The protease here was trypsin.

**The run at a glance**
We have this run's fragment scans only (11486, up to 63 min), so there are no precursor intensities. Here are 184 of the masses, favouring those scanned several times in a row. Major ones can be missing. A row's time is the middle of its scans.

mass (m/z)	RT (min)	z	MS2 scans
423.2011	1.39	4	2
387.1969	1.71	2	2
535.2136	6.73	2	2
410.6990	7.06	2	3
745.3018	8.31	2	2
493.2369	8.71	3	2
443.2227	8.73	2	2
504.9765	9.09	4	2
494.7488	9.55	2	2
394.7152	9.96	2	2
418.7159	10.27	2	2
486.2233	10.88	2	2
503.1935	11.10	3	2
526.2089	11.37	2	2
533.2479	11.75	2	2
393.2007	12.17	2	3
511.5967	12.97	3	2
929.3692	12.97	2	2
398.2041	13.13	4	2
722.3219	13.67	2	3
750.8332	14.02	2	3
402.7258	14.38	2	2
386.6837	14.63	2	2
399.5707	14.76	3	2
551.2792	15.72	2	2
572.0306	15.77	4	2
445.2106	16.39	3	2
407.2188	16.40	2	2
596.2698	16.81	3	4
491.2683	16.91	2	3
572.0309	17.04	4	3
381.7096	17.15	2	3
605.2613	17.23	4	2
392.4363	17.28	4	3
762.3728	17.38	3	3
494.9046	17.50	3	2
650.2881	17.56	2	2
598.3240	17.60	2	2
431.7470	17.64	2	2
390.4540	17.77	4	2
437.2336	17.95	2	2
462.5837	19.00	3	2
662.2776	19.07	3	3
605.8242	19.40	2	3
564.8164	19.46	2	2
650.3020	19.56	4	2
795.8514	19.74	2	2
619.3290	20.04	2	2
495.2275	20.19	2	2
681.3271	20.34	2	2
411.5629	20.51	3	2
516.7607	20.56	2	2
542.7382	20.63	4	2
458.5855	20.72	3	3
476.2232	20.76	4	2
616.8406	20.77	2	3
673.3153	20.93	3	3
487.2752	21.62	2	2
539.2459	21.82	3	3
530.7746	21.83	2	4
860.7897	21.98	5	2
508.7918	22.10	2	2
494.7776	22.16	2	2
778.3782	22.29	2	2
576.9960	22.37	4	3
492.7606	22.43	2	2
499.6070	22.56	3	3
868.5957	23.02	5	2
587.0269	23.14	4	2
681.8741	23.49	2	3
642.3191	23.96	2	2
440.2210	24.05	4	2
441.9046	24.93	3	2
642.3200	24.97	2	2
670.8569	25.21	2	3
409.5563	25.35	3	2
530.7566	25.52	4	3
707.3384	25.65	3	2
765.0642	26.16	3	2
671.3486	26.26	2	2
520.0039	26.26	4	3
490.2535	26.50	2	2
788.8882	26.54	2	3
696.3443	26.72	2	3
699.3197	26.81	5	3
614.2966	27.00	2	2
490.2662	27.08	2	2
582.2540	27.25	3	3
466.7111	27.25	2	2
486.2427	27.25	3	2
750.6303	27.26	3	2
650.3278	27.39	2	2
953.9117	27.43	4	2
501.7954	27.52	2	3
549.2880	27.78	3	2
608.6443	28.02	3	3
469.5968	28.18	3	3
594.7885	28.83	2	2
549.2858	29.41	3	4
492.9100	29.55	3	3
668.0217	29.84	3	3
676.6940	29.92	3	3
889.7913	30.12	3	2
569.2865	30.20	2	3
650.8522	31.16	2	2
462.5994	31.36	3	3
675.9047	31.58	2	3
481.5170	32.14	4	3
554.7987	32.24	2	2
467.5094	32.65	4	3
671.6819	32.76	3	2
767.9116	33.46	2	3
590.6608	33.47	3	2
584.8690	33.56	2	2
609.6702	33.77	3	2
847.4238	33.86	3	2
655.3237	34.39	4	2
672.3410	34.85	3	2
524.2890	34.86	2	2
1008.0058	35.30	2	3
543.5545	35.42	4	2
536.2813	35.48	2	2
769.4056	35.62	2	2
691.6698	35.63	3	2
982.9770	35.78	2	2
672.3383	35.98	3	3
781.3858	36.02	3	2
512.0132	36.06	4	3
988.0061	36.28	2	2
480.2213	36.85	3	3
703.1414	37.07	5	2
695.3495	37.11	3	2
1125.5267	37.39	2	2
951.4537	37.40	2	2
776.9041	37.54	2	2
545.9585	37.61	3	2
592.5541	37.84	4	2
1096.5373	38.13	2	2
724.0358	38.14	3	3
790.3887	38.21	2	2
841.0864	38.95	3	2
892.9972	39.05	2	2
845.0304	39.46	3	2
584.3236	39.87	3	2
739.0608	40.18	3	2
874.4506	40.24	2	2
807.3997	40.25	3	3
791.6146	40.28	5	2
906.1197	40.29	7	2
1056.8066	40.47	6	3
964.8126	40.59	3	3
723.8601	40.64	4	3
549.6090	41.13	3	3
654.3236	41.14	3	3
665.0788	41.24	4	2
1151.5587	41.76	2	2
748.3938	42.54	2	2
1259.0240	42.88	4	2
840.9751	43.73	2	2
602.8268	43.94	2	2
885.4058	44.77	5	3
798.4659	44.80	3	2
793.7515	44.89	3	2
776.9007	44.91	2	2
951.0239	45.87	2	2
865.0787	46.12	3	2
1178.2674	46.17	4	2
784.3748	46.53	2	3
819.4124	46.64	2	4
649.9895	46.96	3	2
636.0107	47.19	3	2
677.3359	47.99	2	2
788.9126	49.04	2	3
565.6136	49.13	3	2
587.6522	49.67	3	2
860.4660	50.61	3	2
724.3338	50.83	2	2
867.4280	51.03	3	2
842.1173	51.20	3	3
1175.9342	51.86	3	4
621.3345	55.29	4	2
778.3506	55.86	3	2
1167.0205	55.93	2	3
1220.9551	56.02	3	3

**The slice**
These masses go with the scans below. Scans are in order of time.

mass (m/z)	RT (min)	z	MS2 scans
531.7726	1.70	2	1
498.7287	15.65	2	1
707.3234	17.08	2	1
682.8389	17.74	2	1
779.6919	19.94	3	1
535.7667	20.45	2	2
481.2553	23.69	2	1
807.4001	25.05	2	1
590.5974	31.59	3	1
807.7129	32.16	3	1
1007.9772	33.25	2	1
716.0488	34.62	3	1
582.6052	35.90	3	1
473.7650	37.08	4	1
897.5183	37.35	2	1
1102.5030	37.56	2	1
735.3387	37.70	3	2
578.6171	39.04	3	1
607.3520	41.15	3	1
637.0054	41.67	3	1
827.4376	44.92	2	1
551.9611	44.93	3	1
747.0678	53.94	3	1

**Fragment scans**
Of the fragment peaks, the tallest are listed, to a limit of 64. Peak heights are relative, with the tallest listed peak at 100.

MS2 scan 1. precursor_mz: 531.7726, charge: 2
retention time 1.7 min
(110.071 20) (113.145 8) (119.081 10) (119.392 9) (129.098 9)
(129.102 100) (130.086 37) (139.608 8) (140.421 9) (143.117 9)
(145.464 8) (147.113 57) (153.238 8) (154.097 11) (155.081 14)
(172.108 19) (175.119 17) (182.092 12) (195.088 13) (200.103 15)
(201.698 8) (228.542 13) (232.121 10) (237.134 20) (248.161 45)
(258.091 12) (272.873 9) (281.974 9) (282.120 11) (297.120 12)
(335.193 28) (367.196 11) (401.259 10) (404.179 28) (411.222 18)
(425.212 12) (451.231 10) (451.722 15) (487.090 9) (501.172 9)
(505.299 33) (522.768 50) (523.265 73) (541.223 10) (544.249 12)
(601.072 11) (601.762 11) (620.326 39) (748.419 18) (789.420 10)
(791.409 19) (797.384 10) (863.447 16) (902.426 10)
Sequences that fit:
  QADKN(deam)GISTK, confident
Annotation:
| m/z | ion |
|---|---|
| 129.102 | y1-H2O |
| 523.265 | prec-NH3++ |
| 147.113 | y1 |
| 522.768 | prec-H2O++ |
| 248.161 | y2 |
| 620.326 | y6 |
| 130.086 | y1-NH3 |
| 505.299 | y5 |
| 335.193 | y3 |
| 172.108 | a2 |
| 748.419 | y7 |
| 863.447 | y8 |
| 200.103 | b2 |
| 425.212 | b4-H2O |
| 297.120 | b3-H2O |
| 182.092 | b2-H2O |
| 797.384 | b8-H2O |
| 541.223 | b5-NH3 |

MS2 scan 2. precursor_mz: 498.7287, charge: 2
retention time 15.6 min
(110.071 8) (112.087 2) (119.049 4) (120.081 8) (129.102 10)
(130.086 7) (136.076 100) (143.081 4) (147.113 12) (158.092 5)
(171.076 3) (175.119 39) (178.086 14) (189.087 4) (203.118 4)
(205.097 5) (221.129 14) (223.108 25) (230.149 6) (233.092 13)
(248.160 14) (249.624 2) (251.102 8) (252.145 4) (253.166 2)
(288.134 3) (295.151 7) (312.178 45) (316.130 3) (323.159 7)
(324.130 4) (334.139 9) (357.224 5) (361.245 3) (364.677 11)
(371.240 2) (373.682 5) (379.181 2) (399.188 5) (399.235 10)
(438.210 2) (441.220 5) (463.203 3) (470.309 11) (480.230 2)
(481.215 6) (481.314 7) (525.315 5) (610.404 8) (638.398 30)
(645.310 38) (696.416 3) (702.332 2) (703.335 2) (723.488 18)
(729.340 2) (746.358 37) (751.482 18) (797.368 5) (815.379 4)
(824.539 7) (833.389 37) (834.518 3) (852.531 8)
Sequences that fit:
  YSTFGEHR, confident
Annotation:
| m/z | ion |
|---|---|
| 136.076 | immonium Y |
| 312.178 | y2 |
| 175.119 | y1 |
| 645.310 | y5 |
| 746.358 | y6 |
| 833.389 | y7 |
| 223.108 | a2 |
| 233.092 | b2-H2O |
| 364.677 | y6-H2O++ |
| 334.139 | b3-H2O |
| 120.081 | immonium F |
| 110.071 | immonium H |
| 251.102 | b2 |
| 323.159 | y5++ |
| 295.151 | y2-NH3 |
| 441.220 | y3 |
| 205.097 | internal FG |
| 373.682 | y6++ |
| 158.092 | y1-NH3 |
| 189.087 | internal ST |
| 815.379 | y7-H2O |
| 324.130 | internal GEH |
| 171.076 | internal ST-H2O |
| 112.087 | immonium R-NH3 |
| 480.230 | y4-H2O |
| 249.624 | y4++ |

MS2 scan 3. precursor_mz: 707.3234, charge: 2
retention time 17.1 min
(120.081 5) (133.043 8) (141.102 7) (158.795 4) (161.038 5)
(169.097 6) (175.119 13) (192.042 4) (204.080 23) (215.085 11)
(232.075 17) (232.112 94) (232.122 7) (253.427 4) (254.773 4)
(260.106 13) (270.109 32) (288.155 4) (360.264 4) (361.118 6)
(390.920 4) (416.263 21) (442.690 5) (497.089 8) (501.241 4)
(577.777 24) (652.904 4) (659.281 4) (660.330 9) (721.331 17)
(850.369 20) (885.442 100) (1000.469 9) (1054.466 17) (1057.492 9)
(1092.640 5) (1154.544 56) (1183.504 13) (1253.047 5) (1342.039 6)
Sequences that fit:
  C(cam)VPGDPQEDGALR, confident
Annotation:
| m/z | ion |
|---|---|
| 885.442 | y8 |
| 232.112 | a2 |
| 1154.544 | y11 |
| 270.109 | internal PGD |
| 577.777 | y11++ |
| 416.263 | y4 |
| 260.106 | b2 |
| 175.119 | y1 |
| 1057.492 | y10 |
| 660.330 | y6 |
| 1000.469 | y9 |
| 133.043 | a1 |

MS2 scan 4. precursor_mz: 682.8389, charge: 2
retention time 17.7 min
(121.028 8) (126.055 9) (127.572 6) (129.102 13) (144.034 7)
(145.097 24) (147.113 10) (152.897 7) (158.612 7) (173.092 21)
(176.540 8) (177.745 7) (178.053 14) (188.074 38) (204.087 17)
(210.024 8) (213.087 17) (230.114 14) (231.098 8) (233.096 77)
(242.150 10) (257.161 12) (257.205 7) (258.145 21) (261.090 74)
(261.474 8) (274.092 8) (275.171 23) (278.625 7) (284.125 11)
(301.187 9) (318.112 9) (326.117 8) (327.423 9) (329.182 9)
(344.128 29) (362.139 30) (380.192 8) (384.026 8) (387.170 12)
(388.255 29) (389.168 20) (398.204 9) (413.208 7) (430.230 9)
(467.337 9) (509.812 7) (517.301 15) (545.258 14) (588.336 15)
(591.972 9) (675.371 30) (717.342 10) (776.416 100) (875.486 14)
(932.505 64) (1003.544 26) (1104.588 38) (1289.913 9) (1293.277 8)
Sequences that fit:
  METAGVTSAEIQK, confident
Annotation:
| m/z | ion |
|---|---|
| 776.416 | y7 |
| 233.096 | a2 |
| 261.090 | b2 |
| 932.505 | y9 |
| 1104.588 | y11 |
| 362.139 | b3 |
| 675.371 | y6 |
| 388.255 | y3 |
| 344.128 | b3-H2O |
| 1003.544 | y10 |
| 145.097 | internal TA-CO |
| 275.171 | y2 |
| 173.092 | internal TA |
| 258.145 | y2-NH3 |
| 389.168 | internal TSAE |
| 213.087 | internal ET-H2O |
| 588.336 | y5 |
| 517.301 | y4 |
| 875.486 | y8 |
| 230.114 | internal TAG |
| 129.102 | y1-H2O |
| 257.161 | y2-H2O |
| 242.150 | internal IQ |
| 147.113 | y1 |
| 329.182 | y6-H2O++ |
| 231.098 | internal ET |

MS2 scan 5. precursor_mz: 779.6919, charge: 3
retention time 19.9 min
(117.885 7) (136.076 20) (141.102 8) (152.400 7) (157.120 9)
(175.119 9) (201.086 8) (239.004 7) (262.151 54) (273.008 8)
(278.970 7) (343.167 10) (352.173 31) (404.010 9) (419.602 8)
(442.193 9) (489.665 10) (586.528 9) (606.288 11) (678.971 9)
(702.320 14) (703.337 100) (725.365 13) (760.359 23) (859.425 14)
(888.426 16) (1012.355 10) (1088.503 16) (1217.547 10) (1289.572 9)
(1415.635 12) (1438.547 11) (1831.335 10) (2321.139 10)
Sequences that fit:
  K(cam)YVYNYEAESSSGVPGTADSR, unlikely
  (cam)-KYVYNYEAESSSGVPGTADSR, unlikely
The doubt is over which residue is modified.
Annotation for the first candidate:
| m/z | ion |
|---|---|
| 703.337 | y7 |
| 262.151 | y2 |
| 352.173 | y7++ |
| 136.076 | immonium Y |
| 888.426 | b6 |
| 1088.503 | b8 |
| 859.425 | y9 |
| 725.365 | b5 |
| 606.288 | y6 |
| 343.167 | y7-H2O++ |
| 1217.547 | b9 |
| 442.193 | internal PGTAD |
| 175.119 | y1 |
| 201.086 | internal EA |

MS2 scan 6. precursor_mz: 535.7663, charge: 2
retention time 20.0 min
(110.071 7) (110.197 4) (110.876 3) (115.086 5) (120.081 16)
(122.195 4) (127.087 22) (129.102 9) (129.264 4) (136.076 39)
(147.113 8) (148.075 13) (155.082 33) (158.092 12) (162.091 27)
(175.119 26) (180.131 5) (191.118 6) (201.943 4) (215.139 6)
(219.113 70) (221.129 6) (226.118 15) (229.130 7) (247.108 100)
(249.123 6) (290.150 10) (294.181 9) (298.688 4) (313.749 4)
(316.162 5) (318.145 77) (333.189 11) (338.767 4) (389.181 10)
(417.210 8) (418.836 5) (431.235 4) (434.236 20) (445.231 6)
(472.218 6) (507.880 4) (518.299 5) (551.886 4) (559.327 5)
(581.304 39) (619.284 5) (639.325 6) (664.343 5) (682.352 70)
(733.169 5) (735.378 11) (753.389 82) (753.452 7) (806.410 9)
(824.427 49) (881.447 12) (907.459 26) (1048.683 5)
Sequences that fit:
  (+26)-YGAATFTSAR, probable
Annotation:
| m/z | ion |
|---|---|
| 247.108 | b2 |
| 753.389 | y7 |
| 318.145 | b3 |
| 219.113 | a2 |
| 682.352 | y6 |
| 824.427 | y8 |
| 581.304 | y5 |
| 136.076 | immonium Y |
| 162.091 | a1 |
| 175.119 | y1 |
| 434.236 | y4 |
| 120.081 | immonium F |
| 158.092 | y1-NH3 |
| 881.447 | y9 |
| 333.189 | y3 |
| 735.378 | y7-H2O |
| 389.181 | b4 |
| 290.150 | a3 |
| 806.410 | y8-H2O |
| 417.210 | y4-NH3 |
| 229.130 | y2-NH3 |
| 249.123 | internal TF |
| 472.218 | b5-H2O |
| 221.129 | internal TF-CO |
| 664.343 | y6-H2O |
| 316.162 | y3-NH3 |
| 619.284 | b6-H2O |

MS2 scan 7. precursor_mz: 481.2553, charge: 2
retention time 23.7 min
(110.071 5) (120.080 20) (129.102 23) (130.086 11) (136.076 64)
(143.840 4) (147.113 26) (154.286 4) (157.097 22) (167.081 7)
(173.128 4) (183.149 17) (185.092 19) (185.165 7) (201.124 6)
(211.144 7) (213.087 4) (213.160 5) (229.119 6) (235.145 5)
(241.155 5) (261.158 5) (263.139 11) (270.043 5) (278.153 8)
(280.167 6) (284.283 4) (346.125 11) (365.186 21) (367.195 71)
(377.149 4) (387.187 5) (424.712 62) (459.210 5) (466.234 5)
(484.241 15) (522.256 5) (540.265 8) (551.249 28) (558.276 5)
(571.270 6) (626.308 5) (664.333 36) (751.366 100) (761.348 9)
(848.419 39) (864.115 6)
Sequences that fit:
  IPSLADSMK, confident
Annotation:
| m/z | ion |
|---|---|
| 751.366 | y7 |
| 424.712 | y8++ |
| 848.419 | y8 |
| 664.333 | y6 |
| 551.249 | y5 |
| 147.113 | y1 |
| 129.102 | y1-H2O |
| 157.097 | internal PS-CO |
| 365.186 | y3 |
| 185.092 | internal PS |
| 183.149 | a2 |
| 484.241 | internal PSLAD |
| 130.086 | y1-NH3 |
| 278.153 | y2 |
| 211.144 | b2 |
| 167.081 | internal PS-H2O |
| 280.167 | b3-H2O |
| 201.124 | internal SL |
| 571.270 | internal PSLADS |
| 387.187 | internal SLAD |
| 173.128 | internal SL-CO |

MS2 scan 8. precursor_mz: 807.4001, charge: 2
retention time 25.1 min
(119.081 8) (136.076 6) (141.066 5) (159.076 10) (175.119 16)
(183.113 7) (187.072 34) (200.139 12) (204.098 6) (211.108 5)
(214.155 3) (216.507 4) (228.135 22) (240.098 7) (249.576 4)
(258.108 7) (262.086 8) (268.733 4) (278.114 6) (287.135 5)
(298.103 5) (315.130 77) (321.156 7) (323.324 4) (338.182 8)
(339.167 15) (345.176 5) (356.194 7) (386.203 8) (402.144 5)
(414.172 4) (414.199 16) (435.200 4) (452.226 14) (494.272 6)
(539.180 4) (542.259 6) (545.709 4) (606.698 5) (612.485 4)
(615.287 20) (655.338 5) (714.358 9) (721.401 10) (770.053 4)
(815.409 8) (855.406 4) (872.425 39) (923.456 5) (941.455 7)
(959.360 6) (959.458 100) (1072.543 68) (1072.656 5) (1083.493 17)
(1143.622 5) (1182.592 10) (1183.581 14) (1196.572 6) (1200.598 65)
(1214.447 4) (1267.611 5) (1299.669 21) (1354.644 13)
Sequences that fit:
  GEQVQLSGTVYNYR, confident
Annotation:
| m/z | ion |
|---|---|
| 959.458 | y8 |
| 315.130 | b3 |
| 1072.543 | y9 |
| 1200.598 | y10 |
| 872.425 | y7 |
| 187.072 | b2 |
| 228.135 | internal QV |
| 1299.669 | y11 |
| 615.287 | y4 |
| 175.119 | y1 |
| 414.199 | b4 |
| 1183.581 | y10-NH3 |
| 452.226 | y3 |
| 200.139 | internal QV-CO |
| 1182.592 | y10-H2O |
| 159.076 | a2 |
| 714.358 | y5 |
| 386.203 | a4 |
| 338.182 | y2 |
| 815.409 | y6 |
| 356.194 | internal QVQ |
| 258.108 | internal EQ |
| 321.156 | y2-NH3 |
| 941.455 | y8-H2O |
| 240.098 | internal EQ-H2O |
| 278.114 | internal YN |
| 136.076 | immonium Y |
| 542.259 | b5 |
| 298.103 | b3-NH3 |
| 287.135 | a3 |
| 655.338 | b6 |
| 345.176 | internal SGTV |
| 855.406 | y7-NH3 |
| 435.200 | y3-NH3 |

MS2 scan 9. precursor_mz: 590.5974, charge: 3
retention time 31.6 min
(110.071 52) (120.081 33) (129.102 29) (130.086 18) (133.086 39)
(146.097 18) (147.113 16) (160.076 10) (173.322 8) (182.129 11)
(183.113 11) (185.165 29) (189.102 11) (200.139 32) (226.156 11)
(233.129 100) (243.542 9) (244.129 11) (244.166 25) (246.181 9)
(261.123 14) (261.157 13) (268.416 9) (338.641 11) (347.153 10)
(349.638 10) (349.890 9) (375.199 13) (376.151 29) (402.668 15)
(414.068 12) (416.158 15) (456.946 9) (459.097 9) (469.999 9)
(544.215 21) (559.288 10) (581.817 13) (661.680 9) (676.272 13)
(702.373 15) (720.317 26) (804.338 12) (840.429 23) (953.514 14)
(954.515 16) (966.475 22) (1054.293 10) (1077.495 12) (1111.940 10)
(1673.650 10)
Sequences that fit:
  (+26)-SFDYHQFVDETNNK, probable
Annotation:
| m/z | ion |
|---|---|
| 233.129 | a2 |
| 110.071 | immonium H |
| 120.081 | immonium F |
| 376.151 | b3 |
| 129.102 | y1-H2O |
| 720.317 | y6 |
| 544.215 | internal DYHQ |
| 130.086 | y1-NH3 |
| 147.113 | y1 |
| 416.158 | internal DYH |
| 402.668 | b6++ |
| 261.123 | b2 |
| 375.199 | y3 |
| 676.272 | b5 |
| 261.157 | y2 |
| 1077.495 | y9-NH3 |
| 804.338 | b6 |
| 244.129 | y2-NH3 |
| 338.641 | b5++ |

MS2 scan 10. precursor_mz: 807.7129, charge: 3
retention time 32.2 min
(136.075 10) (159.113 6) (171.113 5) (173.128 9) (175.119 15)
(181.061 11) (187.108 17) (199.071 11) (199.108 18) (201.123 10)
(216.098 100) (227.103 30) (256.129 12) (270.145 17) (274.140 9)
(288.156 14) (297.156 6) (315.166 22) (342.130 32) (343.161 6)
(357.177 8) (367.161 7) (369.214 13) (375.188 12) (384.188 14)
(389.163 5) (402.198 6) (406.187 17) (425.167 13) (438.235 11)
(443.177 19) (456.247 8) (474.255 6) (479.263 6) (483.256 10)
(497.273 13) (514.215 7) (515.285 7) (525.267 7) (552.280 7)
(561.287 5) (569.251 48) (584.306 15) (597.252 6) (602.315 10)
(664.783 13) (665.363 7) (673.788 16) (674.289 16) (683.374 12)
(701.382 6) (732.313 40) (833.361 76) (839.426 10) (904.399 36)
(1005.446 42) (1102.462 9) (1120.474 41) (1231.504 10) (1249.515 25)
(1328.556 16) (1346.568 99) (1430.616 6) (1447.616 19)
Sequences that fit:
  SQVSLSVSSVTPEDTATYYC(cam)AR, confident
Annotation:
| m/z | ion |
|---|---|
| 216.098 | b2 |
| 1346.568 | y11 |
| 833.361 | y6 |
| 569.251 | y4 |
| 1005.446 | y8 |
| 1120.474 | y9 |
| 732.313 | y5 |
| 904.399 | y7 |
| 342.130 | internal PED |
| 227.103 | internal PE |
| 1249.515 | y10 |
| 315.166 | b3 |
| 1447.616 | y12 |
| 443.177 | internal TPED |
| 199.108 | internal TP |
| 270.145 | internal SLS-H2O |
| 406.187 | y3 |
| 187.108 | internal VS |
| 674.289 | y11++ isotope |
| 1328.556 | y11-H2O |
| 673.788 | y11++ |
| 584.306 | b6-H2O |
| 175.119 | y1 |
| 288.156 | internal SLS |
| 384.188 | b4-H2O |
| 497.273 | b5-H2O |
| 664.783 | y11-H2O++ |
| 683.374 | b7-H2O |
| 375.188 | internal SSVT |
| 256.129 | internal SVS-H2O |
| 199.071 | b2-NH3 |
| 602.315 | b6 |
| 1231.504 | y10-H2O |
| 136.075 | immonium Y |
| 201.123 | internal SL |
| 274.140 | internal SVS |
| 173.128 | internal SL-CO |
| 1102.462 | y9-H2O |
| 515.285 | b5 |
| 514.215 | internal PEDTA |
| 402.198 | b4 |
| 159.113 | internal VS-CO |
| 701.382 | b7 |
| 297.156 | b3-H2O |
| 171.113 | internal TP-CO |
| 389.163 | y3-NH3 |

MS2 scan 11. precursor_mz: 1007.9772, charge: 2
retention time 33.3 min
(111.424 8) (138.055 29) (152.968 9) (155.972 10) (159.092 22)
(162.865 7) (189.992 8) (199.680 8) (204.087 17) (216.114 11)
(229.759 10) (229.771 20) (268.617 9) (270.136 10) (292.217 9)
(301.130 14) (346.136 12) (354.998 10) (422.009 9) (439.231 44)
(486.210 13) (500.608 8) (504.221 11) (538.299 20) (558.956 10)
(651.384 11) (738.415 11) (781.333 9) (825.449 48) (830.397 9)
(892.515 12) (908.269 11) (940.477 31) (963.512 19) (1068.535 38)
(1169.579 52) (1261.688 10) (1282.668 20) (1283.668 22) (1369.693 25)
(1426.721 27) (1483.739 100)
Sequences that fit:
  GGSSGWGGSLTQDSSLVTYR, confident
Annotation:
| m/z | ion |
|---|---|
| 1483.739 | y14 |
| 1169.579 | y10 |
| 825.449 | y7 |
| 439.231 | y3 |
| 1068.535 | y9 |
| 940.477 | y8 |
| 1426.721 | y13 |
| 1369.693 | y12 |
| 159.092 | immonium W |
| 1283.668 | y11 isotope |
| 538.299 | y4 |
| 1282.668 | y11 |
| 301.130 | internal GWG |
| 346.136 | b5 |
| 738.415 | y6 |
| 651.384 | y5 |

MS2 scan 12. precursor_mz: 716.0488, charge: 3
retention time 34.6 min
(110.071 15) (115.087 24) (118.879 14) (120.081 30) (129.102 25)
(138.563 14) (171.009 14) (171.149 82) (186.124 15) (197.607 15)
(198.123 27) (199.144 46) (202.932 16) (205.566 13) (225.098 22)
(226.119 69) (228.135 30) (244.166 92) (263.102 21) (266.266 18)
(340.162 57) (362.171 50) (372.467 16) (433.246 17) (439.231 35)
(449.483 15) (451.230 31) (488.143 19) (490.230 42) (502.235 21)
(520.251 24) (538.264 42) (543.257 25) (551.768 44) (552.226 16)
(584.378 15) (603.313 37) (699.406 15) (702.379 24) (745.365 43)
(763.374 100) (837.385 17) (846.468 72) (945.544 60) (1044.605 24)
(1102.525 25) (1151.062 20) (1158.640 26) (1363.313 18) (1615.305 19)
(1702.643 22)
Sequences that fit:
  VVN(deam)HSPQPQNVVFDVQIPK, probable
Annotation:
| m/z | ion |
|---|---|
| 763.374 | b7 |
| 244.166 | y2 |
| 171.149 | a2 |
| 846.468 | y7 |
| 226.119 | b4++ |
| 945.544 | y8 |
| 340.162 | internal PQN |
| 362.171 | internal VFD |
| 199.144 | b2 |
| 551.768 | b10++ |
| 745.365 | b7-H2O |
| 538.264 | b5 |
| 490.230 | internal FDVQ |
| 439.231 | internal PQNV |
| 451.230 | b4 |
| 228.135 | internal VQ |
| 120.081 | immonium F |
| 1158.640 | y10 |
| 129.102 | y1-H2O |
| 543.257 | b10-NH3++ |
| 1102.525 | b10 |
| 1044.605 | y9 |
| 520.251 | b5-H2O |
| 225.098 | internal HS |
| 263.102 | internal FD |
| 584.378 | y5 |
| 699.406 | y6 |
| 110.071 | immonium H |

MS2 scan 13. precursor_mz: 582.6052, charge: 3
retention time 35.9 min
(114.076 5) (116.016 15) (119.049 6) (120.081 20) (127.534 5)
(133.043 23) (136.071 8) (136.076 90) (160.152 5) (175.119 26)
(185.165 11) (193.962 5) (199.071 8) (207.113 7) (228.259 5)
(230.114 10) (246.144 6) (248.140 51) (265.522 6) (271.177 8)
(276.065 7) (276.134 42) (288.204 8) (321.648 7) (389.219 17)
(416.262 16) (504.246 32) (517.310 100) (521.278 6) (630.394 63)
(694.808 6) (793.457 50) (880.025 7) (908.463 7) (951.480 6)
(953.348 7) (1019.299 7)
Sequences that fit:
  (cam)-AFLDC(cam)C(cam)EYITQLR, likely
Annotation:
| m/z | ion |
|---|---|
| 517.310 | y4 |
| 136.076 | immonium Y |
| 630.394 | y5 |
| 248.140 | a2 |
| 793.457 | y6 |
| 276.134 | b2 |
| 504.246 | b4 |
| 175.119 | y1 |
| 133.043 | immonium C(cam) |
| 120.081 | immonium F |
| 389.219 | b3 |
| 416.262 | y3 |
| 230.114 | internal TQ |
| 271.177 | y2-NH3 |
| 288.204 | y2 |
| 953.348 | b7 |
| 276.065 | internal DC(cam) |

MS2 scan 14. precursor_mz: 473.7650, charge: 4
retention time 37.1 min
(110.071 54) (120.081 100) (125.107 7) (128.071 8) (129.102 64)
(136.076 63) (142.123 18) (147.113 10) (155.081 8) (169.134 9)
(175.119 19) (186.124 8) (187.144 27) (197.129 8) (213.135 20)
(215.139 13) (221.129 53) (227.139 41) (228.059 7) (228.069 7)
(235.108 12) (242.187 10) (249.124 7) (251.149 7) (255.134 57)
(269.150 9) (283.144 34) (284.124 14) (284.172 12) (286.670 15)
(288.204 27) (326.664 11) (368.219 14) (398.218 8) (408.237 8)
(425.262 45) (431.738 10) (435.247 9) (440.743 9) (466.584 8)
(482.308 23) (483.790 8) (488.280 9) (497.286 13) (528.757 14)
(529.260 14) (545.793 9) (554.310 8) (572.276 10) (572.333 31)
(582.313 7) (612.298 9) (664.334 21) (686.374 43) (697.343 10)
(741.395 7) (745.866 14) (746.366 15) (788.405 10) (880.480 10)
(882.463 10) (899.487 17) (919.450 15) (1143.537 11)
Sequences that fit:
  (+26)-VELKPGETLNVNFHLR, probable
Annotation:
| m/z | ion |
|---|---|
| 120.081 | immonium F |
| 255.134 | b2 |
| 110.071 | immonium H |
| 425.262 | y3 |
| 686.374 | y5 |
| 227.139 | a2 |
| 572.333 | y4 |
| 187.144 | internal TL-CO |
| 288.204 | y2 |
| 213.135 | y3++ |
| 175.119 | y1 |
| 899.487 | y7 |
| 286.670 | y4++ |
| 284.124 | internal PGE |
| 368.219 | b3 |
| 497.286 | b9++ |
| 215.139 | internal TL |
| 880.480 | b8 |
| 882.463 | y7-NH3 |
| 242.187 | internal LK |
| 431.738 | b8-H2O++ |
| 612.298 | internal PGETLN |
| 488.280 | b9-H2O++ |
| 545.793 | b10-NH3++ |
| 440.743 | b8++ |
| 197.129 | internal TL-H2O |
| 155.081 | internal PG |
| 554.310 | b10++ |
| 398.218 | internal FHL |
| 408.237 | y3-NH3 |
| 251.149 | internal HL |

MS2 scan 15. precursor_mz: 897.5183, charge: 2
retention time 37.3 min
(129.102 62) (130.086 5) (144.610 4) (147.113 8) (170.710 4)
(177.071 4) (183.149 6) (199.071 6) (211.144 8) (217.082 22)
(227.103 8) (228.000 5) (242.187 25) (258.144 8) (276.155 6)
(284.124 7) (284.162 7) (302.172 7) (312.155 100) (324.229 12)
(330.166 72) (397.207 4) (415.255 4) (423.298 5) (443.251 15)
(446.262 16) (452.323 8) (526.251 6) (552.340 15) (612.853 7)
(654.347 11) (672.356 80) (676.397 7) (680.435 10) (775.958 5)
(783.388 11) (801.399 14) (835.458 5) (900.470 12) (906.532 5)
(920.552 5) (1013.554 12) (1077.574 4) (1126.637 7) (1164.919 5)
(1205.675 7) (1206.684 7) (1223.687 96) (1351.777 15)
Sequences that fit:
  DTIIKPLLVEPEGLEK, confident
Annotation:
| m/z | ion |
|---|---|
| 312.155 | b3-H2O |
| 1223.687 | y11 |
| 672.356 | y6 |
| 330.166 | b3 |
| 129.102 | y1-H2O |
| 242.187 | internal IK |
| 217.082 | b2 |
| 446.262 | y4 |
| 443.251 | b4 |
| 1351.777 | y12 |
| 552.340 | internal PLLVE |
| 801.399 | y7 |
| 900.470 | y8 |
| 324.229 | internal PLL |
| 1013.554 | y9 |
| 654.347 | y6-H2O |
| 783.388 | y7-H2O |
| 227.103 | internal EP |
| 258.144 | y2-H2O |
| 452.323 | internal IIKP |
| 147.113 | y1 |
| 211.144 | internal PL |
| 676.397 | y12++ |
| 1206.684 | y11-H2O isotope |
| 302.172 | a3 |
| 1205.675 | y11-H2O |
| 284.124 | internal PEG |
| 1126.637 | y10 |
| 526.251 | internal PEGLE |
| 276.155 | y2 |
| 183.149 | internal PL-CO |
| 199.071 | b2-H2O |
| 423.298 | internal PLLV |
| 130.086 | y1-NH3 |
| 415.255 | a4 |
| 397.207 | internal PEGL |

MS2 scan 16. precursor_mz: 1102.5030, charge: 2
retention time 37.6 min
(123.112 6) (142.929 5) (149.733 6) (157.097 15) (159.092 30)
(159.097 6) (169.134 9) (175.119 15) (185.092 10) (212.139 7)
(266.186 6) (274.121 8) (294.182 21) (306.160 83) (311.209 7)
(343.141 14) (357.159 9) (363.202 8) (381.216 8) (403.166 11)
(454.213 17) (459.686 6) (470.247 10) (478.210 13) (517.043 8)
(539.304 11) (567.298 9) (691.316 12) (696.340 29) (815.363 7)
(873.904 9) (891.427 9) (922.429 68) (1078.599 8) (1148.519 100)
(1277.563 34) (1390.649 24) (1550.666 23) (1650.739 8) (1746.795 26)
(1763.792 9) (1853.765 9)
Sequences that fit:
  WSSPPVC(cam)LEPC(cam)TVNVGDMR, confident
Annotation:
| m/z | ion |
|---|---|
| 1148.519 | y10 |
| 306.160 | y2 |
| 922.429 | y16++ |
| 1277.563 | y11 |
| 159.092 | immonium W |
| 696.340 | internal PPVC(cam)LE |
| 1746.795 | y15 |
| 1390.649 | y12 |
| 1550.666 | y13 |
| 294.182 | internal PPV |
| 454.213 | internal PPVC(cam) |
| 157.097 | internal VG |
| 175.119 | y1 |
| 343.141 | b3-H2O |
| 478.210 | y4 |
| 691.316 | y6 |
| 403.166 | internal C(cam)LE |
| 185.092 | internal SP |
| 470.247 | internal PVC(cam)L |
| 567.298 | internal PPVC(cam)L |
| 891.427 | y8 |
| 357.159 | internal PVC(cam) |
| 873.904 | y15++ |
| 274.121 | b2 |
| 381.216 | internal SPPV |

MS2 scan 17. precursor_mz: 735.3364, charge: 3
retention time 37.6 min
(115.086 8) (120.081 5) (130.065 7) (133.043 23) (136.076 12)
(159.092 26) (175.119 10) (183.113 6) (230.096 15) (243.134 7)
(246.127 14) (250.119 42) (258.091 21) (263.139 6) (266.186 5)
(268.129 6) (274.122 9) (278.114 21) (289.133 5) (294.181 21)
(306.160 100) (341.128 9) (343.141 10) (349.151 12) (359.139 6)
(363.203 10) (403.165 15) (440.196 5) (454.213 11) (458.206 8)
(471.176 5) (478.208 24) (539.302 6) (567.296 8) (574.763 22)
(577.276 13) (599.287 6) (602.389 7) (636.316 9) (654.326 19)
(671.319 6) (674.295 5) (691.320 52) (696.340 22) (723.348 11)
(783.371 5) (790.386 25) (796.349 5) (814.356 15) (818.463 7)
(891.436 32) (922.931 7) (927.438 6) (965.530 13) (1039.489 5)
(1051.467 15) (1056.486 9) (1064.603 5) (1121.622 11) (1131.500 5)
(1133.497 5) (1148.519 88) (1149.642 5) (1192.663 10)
Same neutral mass as scan 16, in a different charge state and at about the same time. Recurring here: scan 16's b2, y1, y2, y4, y6, y8 and y10.
Sequences that fit:
  WSSPPVC(cam)LEPC(cam)TVNVGDMR, confident
Annotation:
| m/z | ion |
|---|---|
| 306.160 | y2 |
| 1148.519 | y10 |
| 691.320 | y6 |
| 891.436 | y8 |
| 159.092 | immonium W |
| 790.386 | y7 |
| 478.208 | y4 |
| 133.043 | immonium C(cam) |
| 696.340 | internal PPVC(cam)LE |
| 574.763 | y10++ |
| 294.181 | internal PPV |
| 258.091 | internal PC(cam) |
| 654.326 | b6 |
| 814.356 | b7 |
| 403.165 | internal C(cam)LE |
| 1051.467 | y9 |
| 230.096 | internal PC(cam)-CO |
| 577.276 | y5 |
| 454.213 | internal PPVC(cam) |
| 175.119 | y1 |
| 343.141 | b3-H2O |
| 274.122 | b2 |
| 636.316 | b6-H2O |
| 1056.486 | b9 |
| 341.128 | internal PC(cam)T-H2O |
| 458.206 | b4 |
| 567.296 | internal PPVC(cam)L |
| 243.134 | internal LE |
| 599.287 | internal PVC(cam)LE |
| 927.438 | b8 |
| 359.139 | internal PC(cam)T |
| 671.319 | internal PC(cam)TVNV |
| 440.196 | b4-H2O |
| 674.295 | y6-NH3 |
| 1131.500 | y10-NH3 |
| 796.349 | b7-H2O |
| 289.133 | y2-NH3 |
Probable second peptide in the scan: NYAGVFTDAGLTLK (2+), giving b2 278.114, b3 349.151, y6 602.389, y8 818.463, y9 965.530, y10 1064.603, y11 1121.622, y12 1192.663

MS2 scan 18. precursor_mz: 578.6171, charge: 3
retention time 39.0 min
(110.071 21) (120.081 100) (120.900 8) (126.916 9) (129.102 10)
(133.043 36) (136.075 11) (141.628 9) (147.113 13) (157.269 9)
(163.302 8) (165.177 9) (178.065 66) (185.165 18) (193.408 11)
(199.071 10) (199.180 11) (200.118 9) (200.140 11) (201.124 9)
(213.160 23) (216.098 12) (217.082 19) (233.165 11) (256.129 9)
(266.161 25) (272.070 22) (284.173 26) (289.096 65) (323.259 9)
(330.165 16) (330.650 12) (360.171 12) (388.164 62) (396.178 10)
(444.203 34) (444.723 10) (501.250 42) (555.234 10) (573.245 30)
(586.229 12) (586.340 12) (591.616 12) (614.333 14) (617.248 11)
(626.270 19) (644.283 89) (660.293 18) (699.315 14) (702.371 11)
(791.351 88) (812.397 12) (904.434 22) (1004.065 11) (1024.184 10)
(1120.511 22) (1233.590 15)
Sequences that fit:
  C(cam)QVLLSELFAEC(cam)HK, confident
Annotation:
| m/z | ion |
|---|---|
| 120.081 | immonium F |
| 644.283 | y5 |
| 791.351 | y6 |
| 289.096 | b2 |
| 388.164 | b3 |
| 501.250 | b4 |
| 133.043 | a1 |
| 444.203 | y3 |
| 573.245 | y4 |
| 284.173 | y2 |
| 266.161 | y2-H2O |
| 213.160 | internal VL |
| 1120.511 | y9 |
| 272.070 | b2-NH3 |
| 904.434 | y7 |
| 110.071 | immonium H |
| 217.082 | internal SE |
| 626.270 | y5-H2O |
| 185.165 | internal VL-CO |
| 330.165 | internal LSE |
| 1233.590 | y10 |
| 614.333 | b5 |
| 147.113 | y1 |
| 360.171 | a3 |
| 586.340 | a5 |
| 812.397 | b7-H2O |
| 555.234 | y4-H2O |
| 199.071 | internal SE-H2O |
| 396.178 | y6++ |
| 129.102 | y1-H2O |
| 201.124 | internal LS |

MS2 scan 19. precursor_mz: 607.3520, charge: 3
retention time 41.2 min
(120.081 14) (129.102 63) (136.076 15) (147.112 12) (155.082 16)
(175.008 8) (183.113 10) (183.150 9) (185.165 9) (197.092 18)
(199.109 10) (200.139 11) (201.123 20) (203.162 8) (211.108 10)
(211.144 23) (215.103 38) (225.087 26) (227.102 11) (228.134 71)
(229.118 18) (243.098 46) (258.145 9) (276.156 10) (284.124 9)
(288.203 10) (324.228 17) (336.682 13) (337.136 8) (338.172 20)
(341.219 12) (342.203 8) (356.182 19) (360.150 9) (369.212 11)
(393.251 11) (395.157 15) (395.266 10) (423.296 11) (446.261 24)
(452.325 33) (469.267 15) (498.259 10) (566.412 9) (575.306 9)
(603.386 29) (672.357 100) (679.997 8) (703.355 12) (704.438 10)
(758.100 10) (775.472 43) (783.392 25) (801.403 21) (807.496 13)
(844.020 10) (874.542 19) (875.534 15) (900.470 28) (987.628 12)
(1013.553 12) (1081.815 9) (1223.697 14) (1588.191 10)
Relative to scan 15, the neutral mass is about 26.01 Da heavier. The peaks in common include scan 15's y1, y2, y4, y6, y7, y8, y9 and y11. Shifted by that mass: scan 15's b2 to 243.098, b3 to 356.182, b4 to 469.267.
Sequences that fit:
  (+26)-DTIIKPLLVEPEGLEK, probable
Annotation:
| m/z | ion |
|---|---|
| 672.357 | y6 |
| 129.102 | y1-H2O |
| 243.098 | b2 |
| 215.103 | a2 |
| 452.325 | internal IIKP |
| 900.470 | y8 |
| 225.087 | b2-H2O |
| 783.392 | y7-H2O |
| 446.261 | y4 |
| 801.403 | y7 |
| 338.172 | b3-H2O |
| 356.182 | b3 |
| 324.228 | internal PLL |
| 469.267 | b4 |
| 1223.697 | y11 |
| 807.496 | b7 |
| 336.682 | y6++ |
| 1013.553 | y9 |
| 147.112 | y1 |
| 423.296 | internal PLLV |
| 276.156 | y2 |
| 284.124 | internal PEG |
| 258.145 | y2-H2O |
| 575.306 | y5 |
| 342.203 | internal LVE |

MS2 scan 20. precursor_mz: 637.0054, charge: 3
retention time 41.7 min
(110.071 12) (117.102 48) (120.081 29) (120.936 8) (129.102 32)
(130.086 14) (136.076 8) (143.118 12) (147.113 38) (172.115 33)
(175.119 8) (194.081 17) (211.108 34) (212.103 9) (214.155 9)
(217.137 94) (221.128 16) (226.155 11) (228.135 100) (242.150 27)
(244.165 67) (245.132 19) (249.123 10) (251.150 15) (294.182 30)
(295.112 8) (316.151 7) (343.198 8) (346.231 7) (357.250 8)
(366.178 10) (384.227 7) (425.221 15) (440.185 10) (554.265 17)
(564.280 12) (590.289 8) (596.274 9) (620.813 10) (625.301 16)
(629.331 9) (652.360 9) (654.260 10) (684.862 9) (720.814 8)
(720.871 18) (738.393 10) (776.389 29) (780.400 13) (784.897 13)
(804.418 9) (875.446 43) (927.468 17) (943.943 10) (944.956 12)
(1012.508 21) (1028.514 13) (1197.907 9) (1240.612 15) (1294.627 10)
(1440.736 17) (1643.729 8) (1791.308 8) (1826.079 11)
Sequences that fit:
  VQIQTVDIHHLAEMFK, confident
Annotation:
| m/z | ion |
|---|---|
| 228.135 | b2 |
| 875.446 | y7 |
| 147.113 | y1 |
| 211.108 | b2-NH3 |
| 129.102 | y1-H2O |
| 294.182 | y2 |
| 120.081 | immonium F |
| 776.389 | y13-NH3++ |
| 242.150 | internal QI |
| 1012.508 | y8 |
| 720.871 | y12++ |
| 1440.736 | y12 |
| 554.265 | y4 |
| 625.301 | y5 |
| 1240.612 | y10 |
| 251.150 | internal IH |
| 425.221 | y3 |
| 130.086 | y1-NH3 |
| 784.897 | y13++ |
| 110.071 | immonium H |
| 366.178 | internal DIH |
| 620.813 | y10++ |
| 738.393 | y6 |
| 652.360 | b6-NH3 |
| 214.155 | internal QI-CO |
| 343.198 | internal IQT |
| 316.151 | internal TVD |
Probable second peptide in the scan: MLTFEYMIPK (2+), giving y2 244.165, b2 245.132, y3 357.250, y6 780.400, y7 927.468, y8 1028.514

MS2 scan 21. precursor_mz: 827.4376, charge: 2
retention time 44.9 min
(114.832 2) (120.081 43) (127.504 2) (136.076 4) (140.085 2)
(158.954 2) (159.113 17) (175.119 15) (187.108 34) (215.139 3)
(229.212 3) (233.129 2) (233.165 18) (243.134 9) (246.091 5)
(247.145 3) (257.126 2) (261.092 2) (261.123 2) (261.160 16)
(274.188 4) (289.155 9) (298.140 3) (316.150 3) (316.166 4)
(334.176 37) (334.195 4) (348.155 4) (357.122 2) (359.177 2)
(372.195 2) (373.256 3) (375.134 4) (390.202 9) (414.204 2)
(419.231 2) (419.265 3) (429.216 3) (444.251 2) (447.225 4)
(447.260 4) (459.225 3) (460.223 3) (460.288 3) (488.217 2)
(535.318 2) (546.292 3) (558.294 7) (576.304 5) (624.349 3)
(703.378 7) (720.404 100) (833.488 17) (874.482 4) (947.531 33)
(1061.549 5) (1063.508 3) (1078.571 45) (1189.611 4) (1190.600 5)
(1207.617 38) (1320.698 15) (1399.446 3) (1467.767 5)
Sequences that fit:
  SVFLEMNIPYSVVR, confident
Annotation:
| m/z | ion |
|---|---|
| 720.404 | y6 |
| 1078.571 | y9 |
| 120.081 | immonium F |
| 1207.617 | y10 |
| 334.176 | b3 |
| 187.108 | b2 |
| 947.531 | y8 |
| 233.165 | internal FL-CO |
| 159.113 | a2 |
| 833.488 | y7 |
| 261.160 | internal FL |
| 1320.698 | y11 |
| 175.119 | y1 |
| 243.134 | internal LE |
| 390.202 | internal FLE |
| 703.378 | y6-NH3 |
| 558.294 | b5-H2O |
| 1467.767 | y12 |
| 246.091 | internal MN |
| 576.304 | b5 |
| 1061.549 | y9-NH3 |
| 316.166 | b3-H2O |
| 375.134 | internal EMN |
| 447.260 | b4 |
| 274.188 | y2 |
| 348.155 | internal PYS |
| 447.225 | internal PYSV |
| 1189.611 | y10-H2O |
| 136.076 | immonium Y |
| 460.288 | y4 |
| 419.265 | a4 |
| 247.145 | internal VF |
| 373.256 | y3 |
| 215.139 | internal LE-CO |
| 546.292 | internal PYSVV |
| 261.092 | internal EM |
| 372.195 | internal FLE-H2O |
| 488.217 | internal LEMN |
| 357.122 | internal EMN-H2O |
| 261.123 | internal PY |
| 233.129 | internal PY-CO |
| 359.177 | internal MNI |

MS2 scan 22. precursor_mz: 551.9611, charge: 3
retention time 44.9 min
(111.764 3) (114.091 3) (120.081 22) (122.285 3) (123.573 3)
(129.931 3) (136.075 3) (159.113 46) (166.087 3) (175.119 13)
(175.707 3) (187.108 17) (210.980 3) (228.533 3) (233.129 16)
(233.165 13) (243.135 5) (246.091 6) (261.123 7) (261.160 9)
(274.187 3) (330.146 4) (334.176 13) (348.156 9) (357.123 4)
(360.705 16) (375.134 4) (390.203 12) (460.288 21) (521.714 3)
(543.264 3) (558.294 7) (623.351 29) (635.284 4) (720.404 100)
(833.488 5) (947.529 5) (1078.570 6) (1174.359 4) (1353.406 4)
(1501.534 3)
The same neutral mass as scan 21, in a different charge state and at about the same time. Recurring here: scan 21's b3, y1, y2, y4, y6, y7, y8 and y9.
Sequences that fit:
  SVFLEMNIPYSVVR, confident
Annotation:
| m/z | ion |
|---|---|
| 720.404 | y6 |
| 159.113 | a2 |
| 623.351 | y5 |
| 120.081 | immonium F |
| 460.288 | y4 |
| 187.108 | b2 |
| 360.705 | y6++ |
| 233.129 | internal PY-CO |
| 175.119 | y1 |
| 334.176 | b3 |
| 233.165 | internal FL-CO |
| 390.203 | internal FLE |
| 348.156 | internal PYS |
| 261.160 | internal FL |
| 261.123 | internal PY |
| 558.294 | b5-H2O |
| 246.091 | internal MN |
| 1078.570 | y9 |
| 833.488 | y7 |
| 947.529 | y8 |
| 243.135 | internal LE |
| 375.134 | internal EMN |
| 330.146 | internal PYS-H2O |
| 357.123 | internal EMN-H2O |
| 136.075 | immonium Y |
| 274.187 | y2 |

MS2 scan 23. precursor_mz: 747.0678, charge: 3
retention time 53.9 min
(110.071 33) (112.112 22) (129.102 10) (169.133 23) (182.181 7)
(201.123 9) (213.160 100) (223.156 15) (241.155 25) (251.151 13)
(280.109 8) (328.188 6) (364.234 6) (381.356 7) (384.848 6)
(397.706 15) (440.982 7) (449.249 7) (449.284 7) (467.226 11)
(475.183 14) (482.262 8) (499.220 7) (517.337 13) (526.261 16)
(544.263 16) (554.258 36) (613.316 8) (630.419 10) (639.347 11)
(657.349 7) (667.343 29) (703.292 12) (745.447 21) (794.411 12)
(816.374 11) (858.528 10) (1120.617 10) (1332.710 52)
Sequences that fit:
  (+26)-TLSSELHIPDFDIDLGTVLK, probable
Annotation:
| m/z | ion |
|---|---|
| 213.160 | a2 |
| 1332.710 | y12 |
| 110.071 | immonium H |
| 241.155 | b2 |
| 745.447 | y7 |
| 544.263 | b5 |
| 223.156 | internal LH-CO |
| 397.706 | b7++ |
| 475.183 | internal PDFD |
| 517.337 | y5 |
| 251.151 | internal LH |
| 703.292 | internal PDFDID |
| 794.411 | b7 |
| 467.226 | internal SELH |
| 630.419 | y6 |
| 129.102 | y1-H2O |
| 858.528 | y8 |
| 1120.617 | y10 |
| 201.123 | internal LS |
| 657.349 | b6 |
| 328.188 | b3 |
| 364.234 | internal LHI |

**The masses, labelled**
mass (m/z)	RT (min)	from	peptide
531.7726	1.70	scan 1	QADKN(deam)GISTK
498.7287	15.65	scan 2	YSTFGEHR
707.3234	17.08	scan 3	C(cam)VPGDPQEDGALR
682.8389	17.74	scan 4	METAGVTSAEIQK
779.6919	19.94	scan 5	K(cam)YVYNYEAESSSGVPGTADSR (only a guess)
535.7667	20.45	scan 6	(+26)-YGAATFTSAR
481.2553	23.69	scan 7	IPSLADSMK
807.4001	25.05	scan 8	GEQVQLSGTVYNYR
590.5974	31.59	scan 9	(+26)-SFDYHQFVDETNNK
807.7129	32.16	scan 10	SQVSLSVSSVTPEDTATYYC(cam)AR
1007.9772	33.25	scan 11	GGSSGWGGSLTQDSSLVTYR
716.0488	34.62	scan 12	VVN(deam)HSPQPQNVVFDVQIPK
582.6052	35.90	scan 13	(cam)-AFLDC(cam)C(cam)EYITQLR (uncertain)
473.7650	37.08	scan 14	(+26)-VELKPGETLNVNFHLR
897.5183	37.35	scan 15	DTIIKPLLVEPEGLEK
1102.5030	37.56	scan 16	WSSPPVC(cam)LEPC(cam)TVNVGDMR
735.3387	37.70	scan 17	WSSPPVC(cam)LEPC(cam)TVNVGDMR
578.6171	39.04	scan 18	C(cam)QVLLSELFAEC(cam)HK
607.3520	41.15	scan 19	(+26)-DTIIKPLLVEPEGLEK
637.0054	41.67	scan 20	VQIQTVDIHHLAEMFK
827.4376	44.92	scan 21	SVFLEMNIPYSVVR
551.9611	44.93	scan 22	SVFLEMNIPYSVVR
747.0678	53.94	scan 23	(+26)-TLSSELHIPDFDIDLGTVLK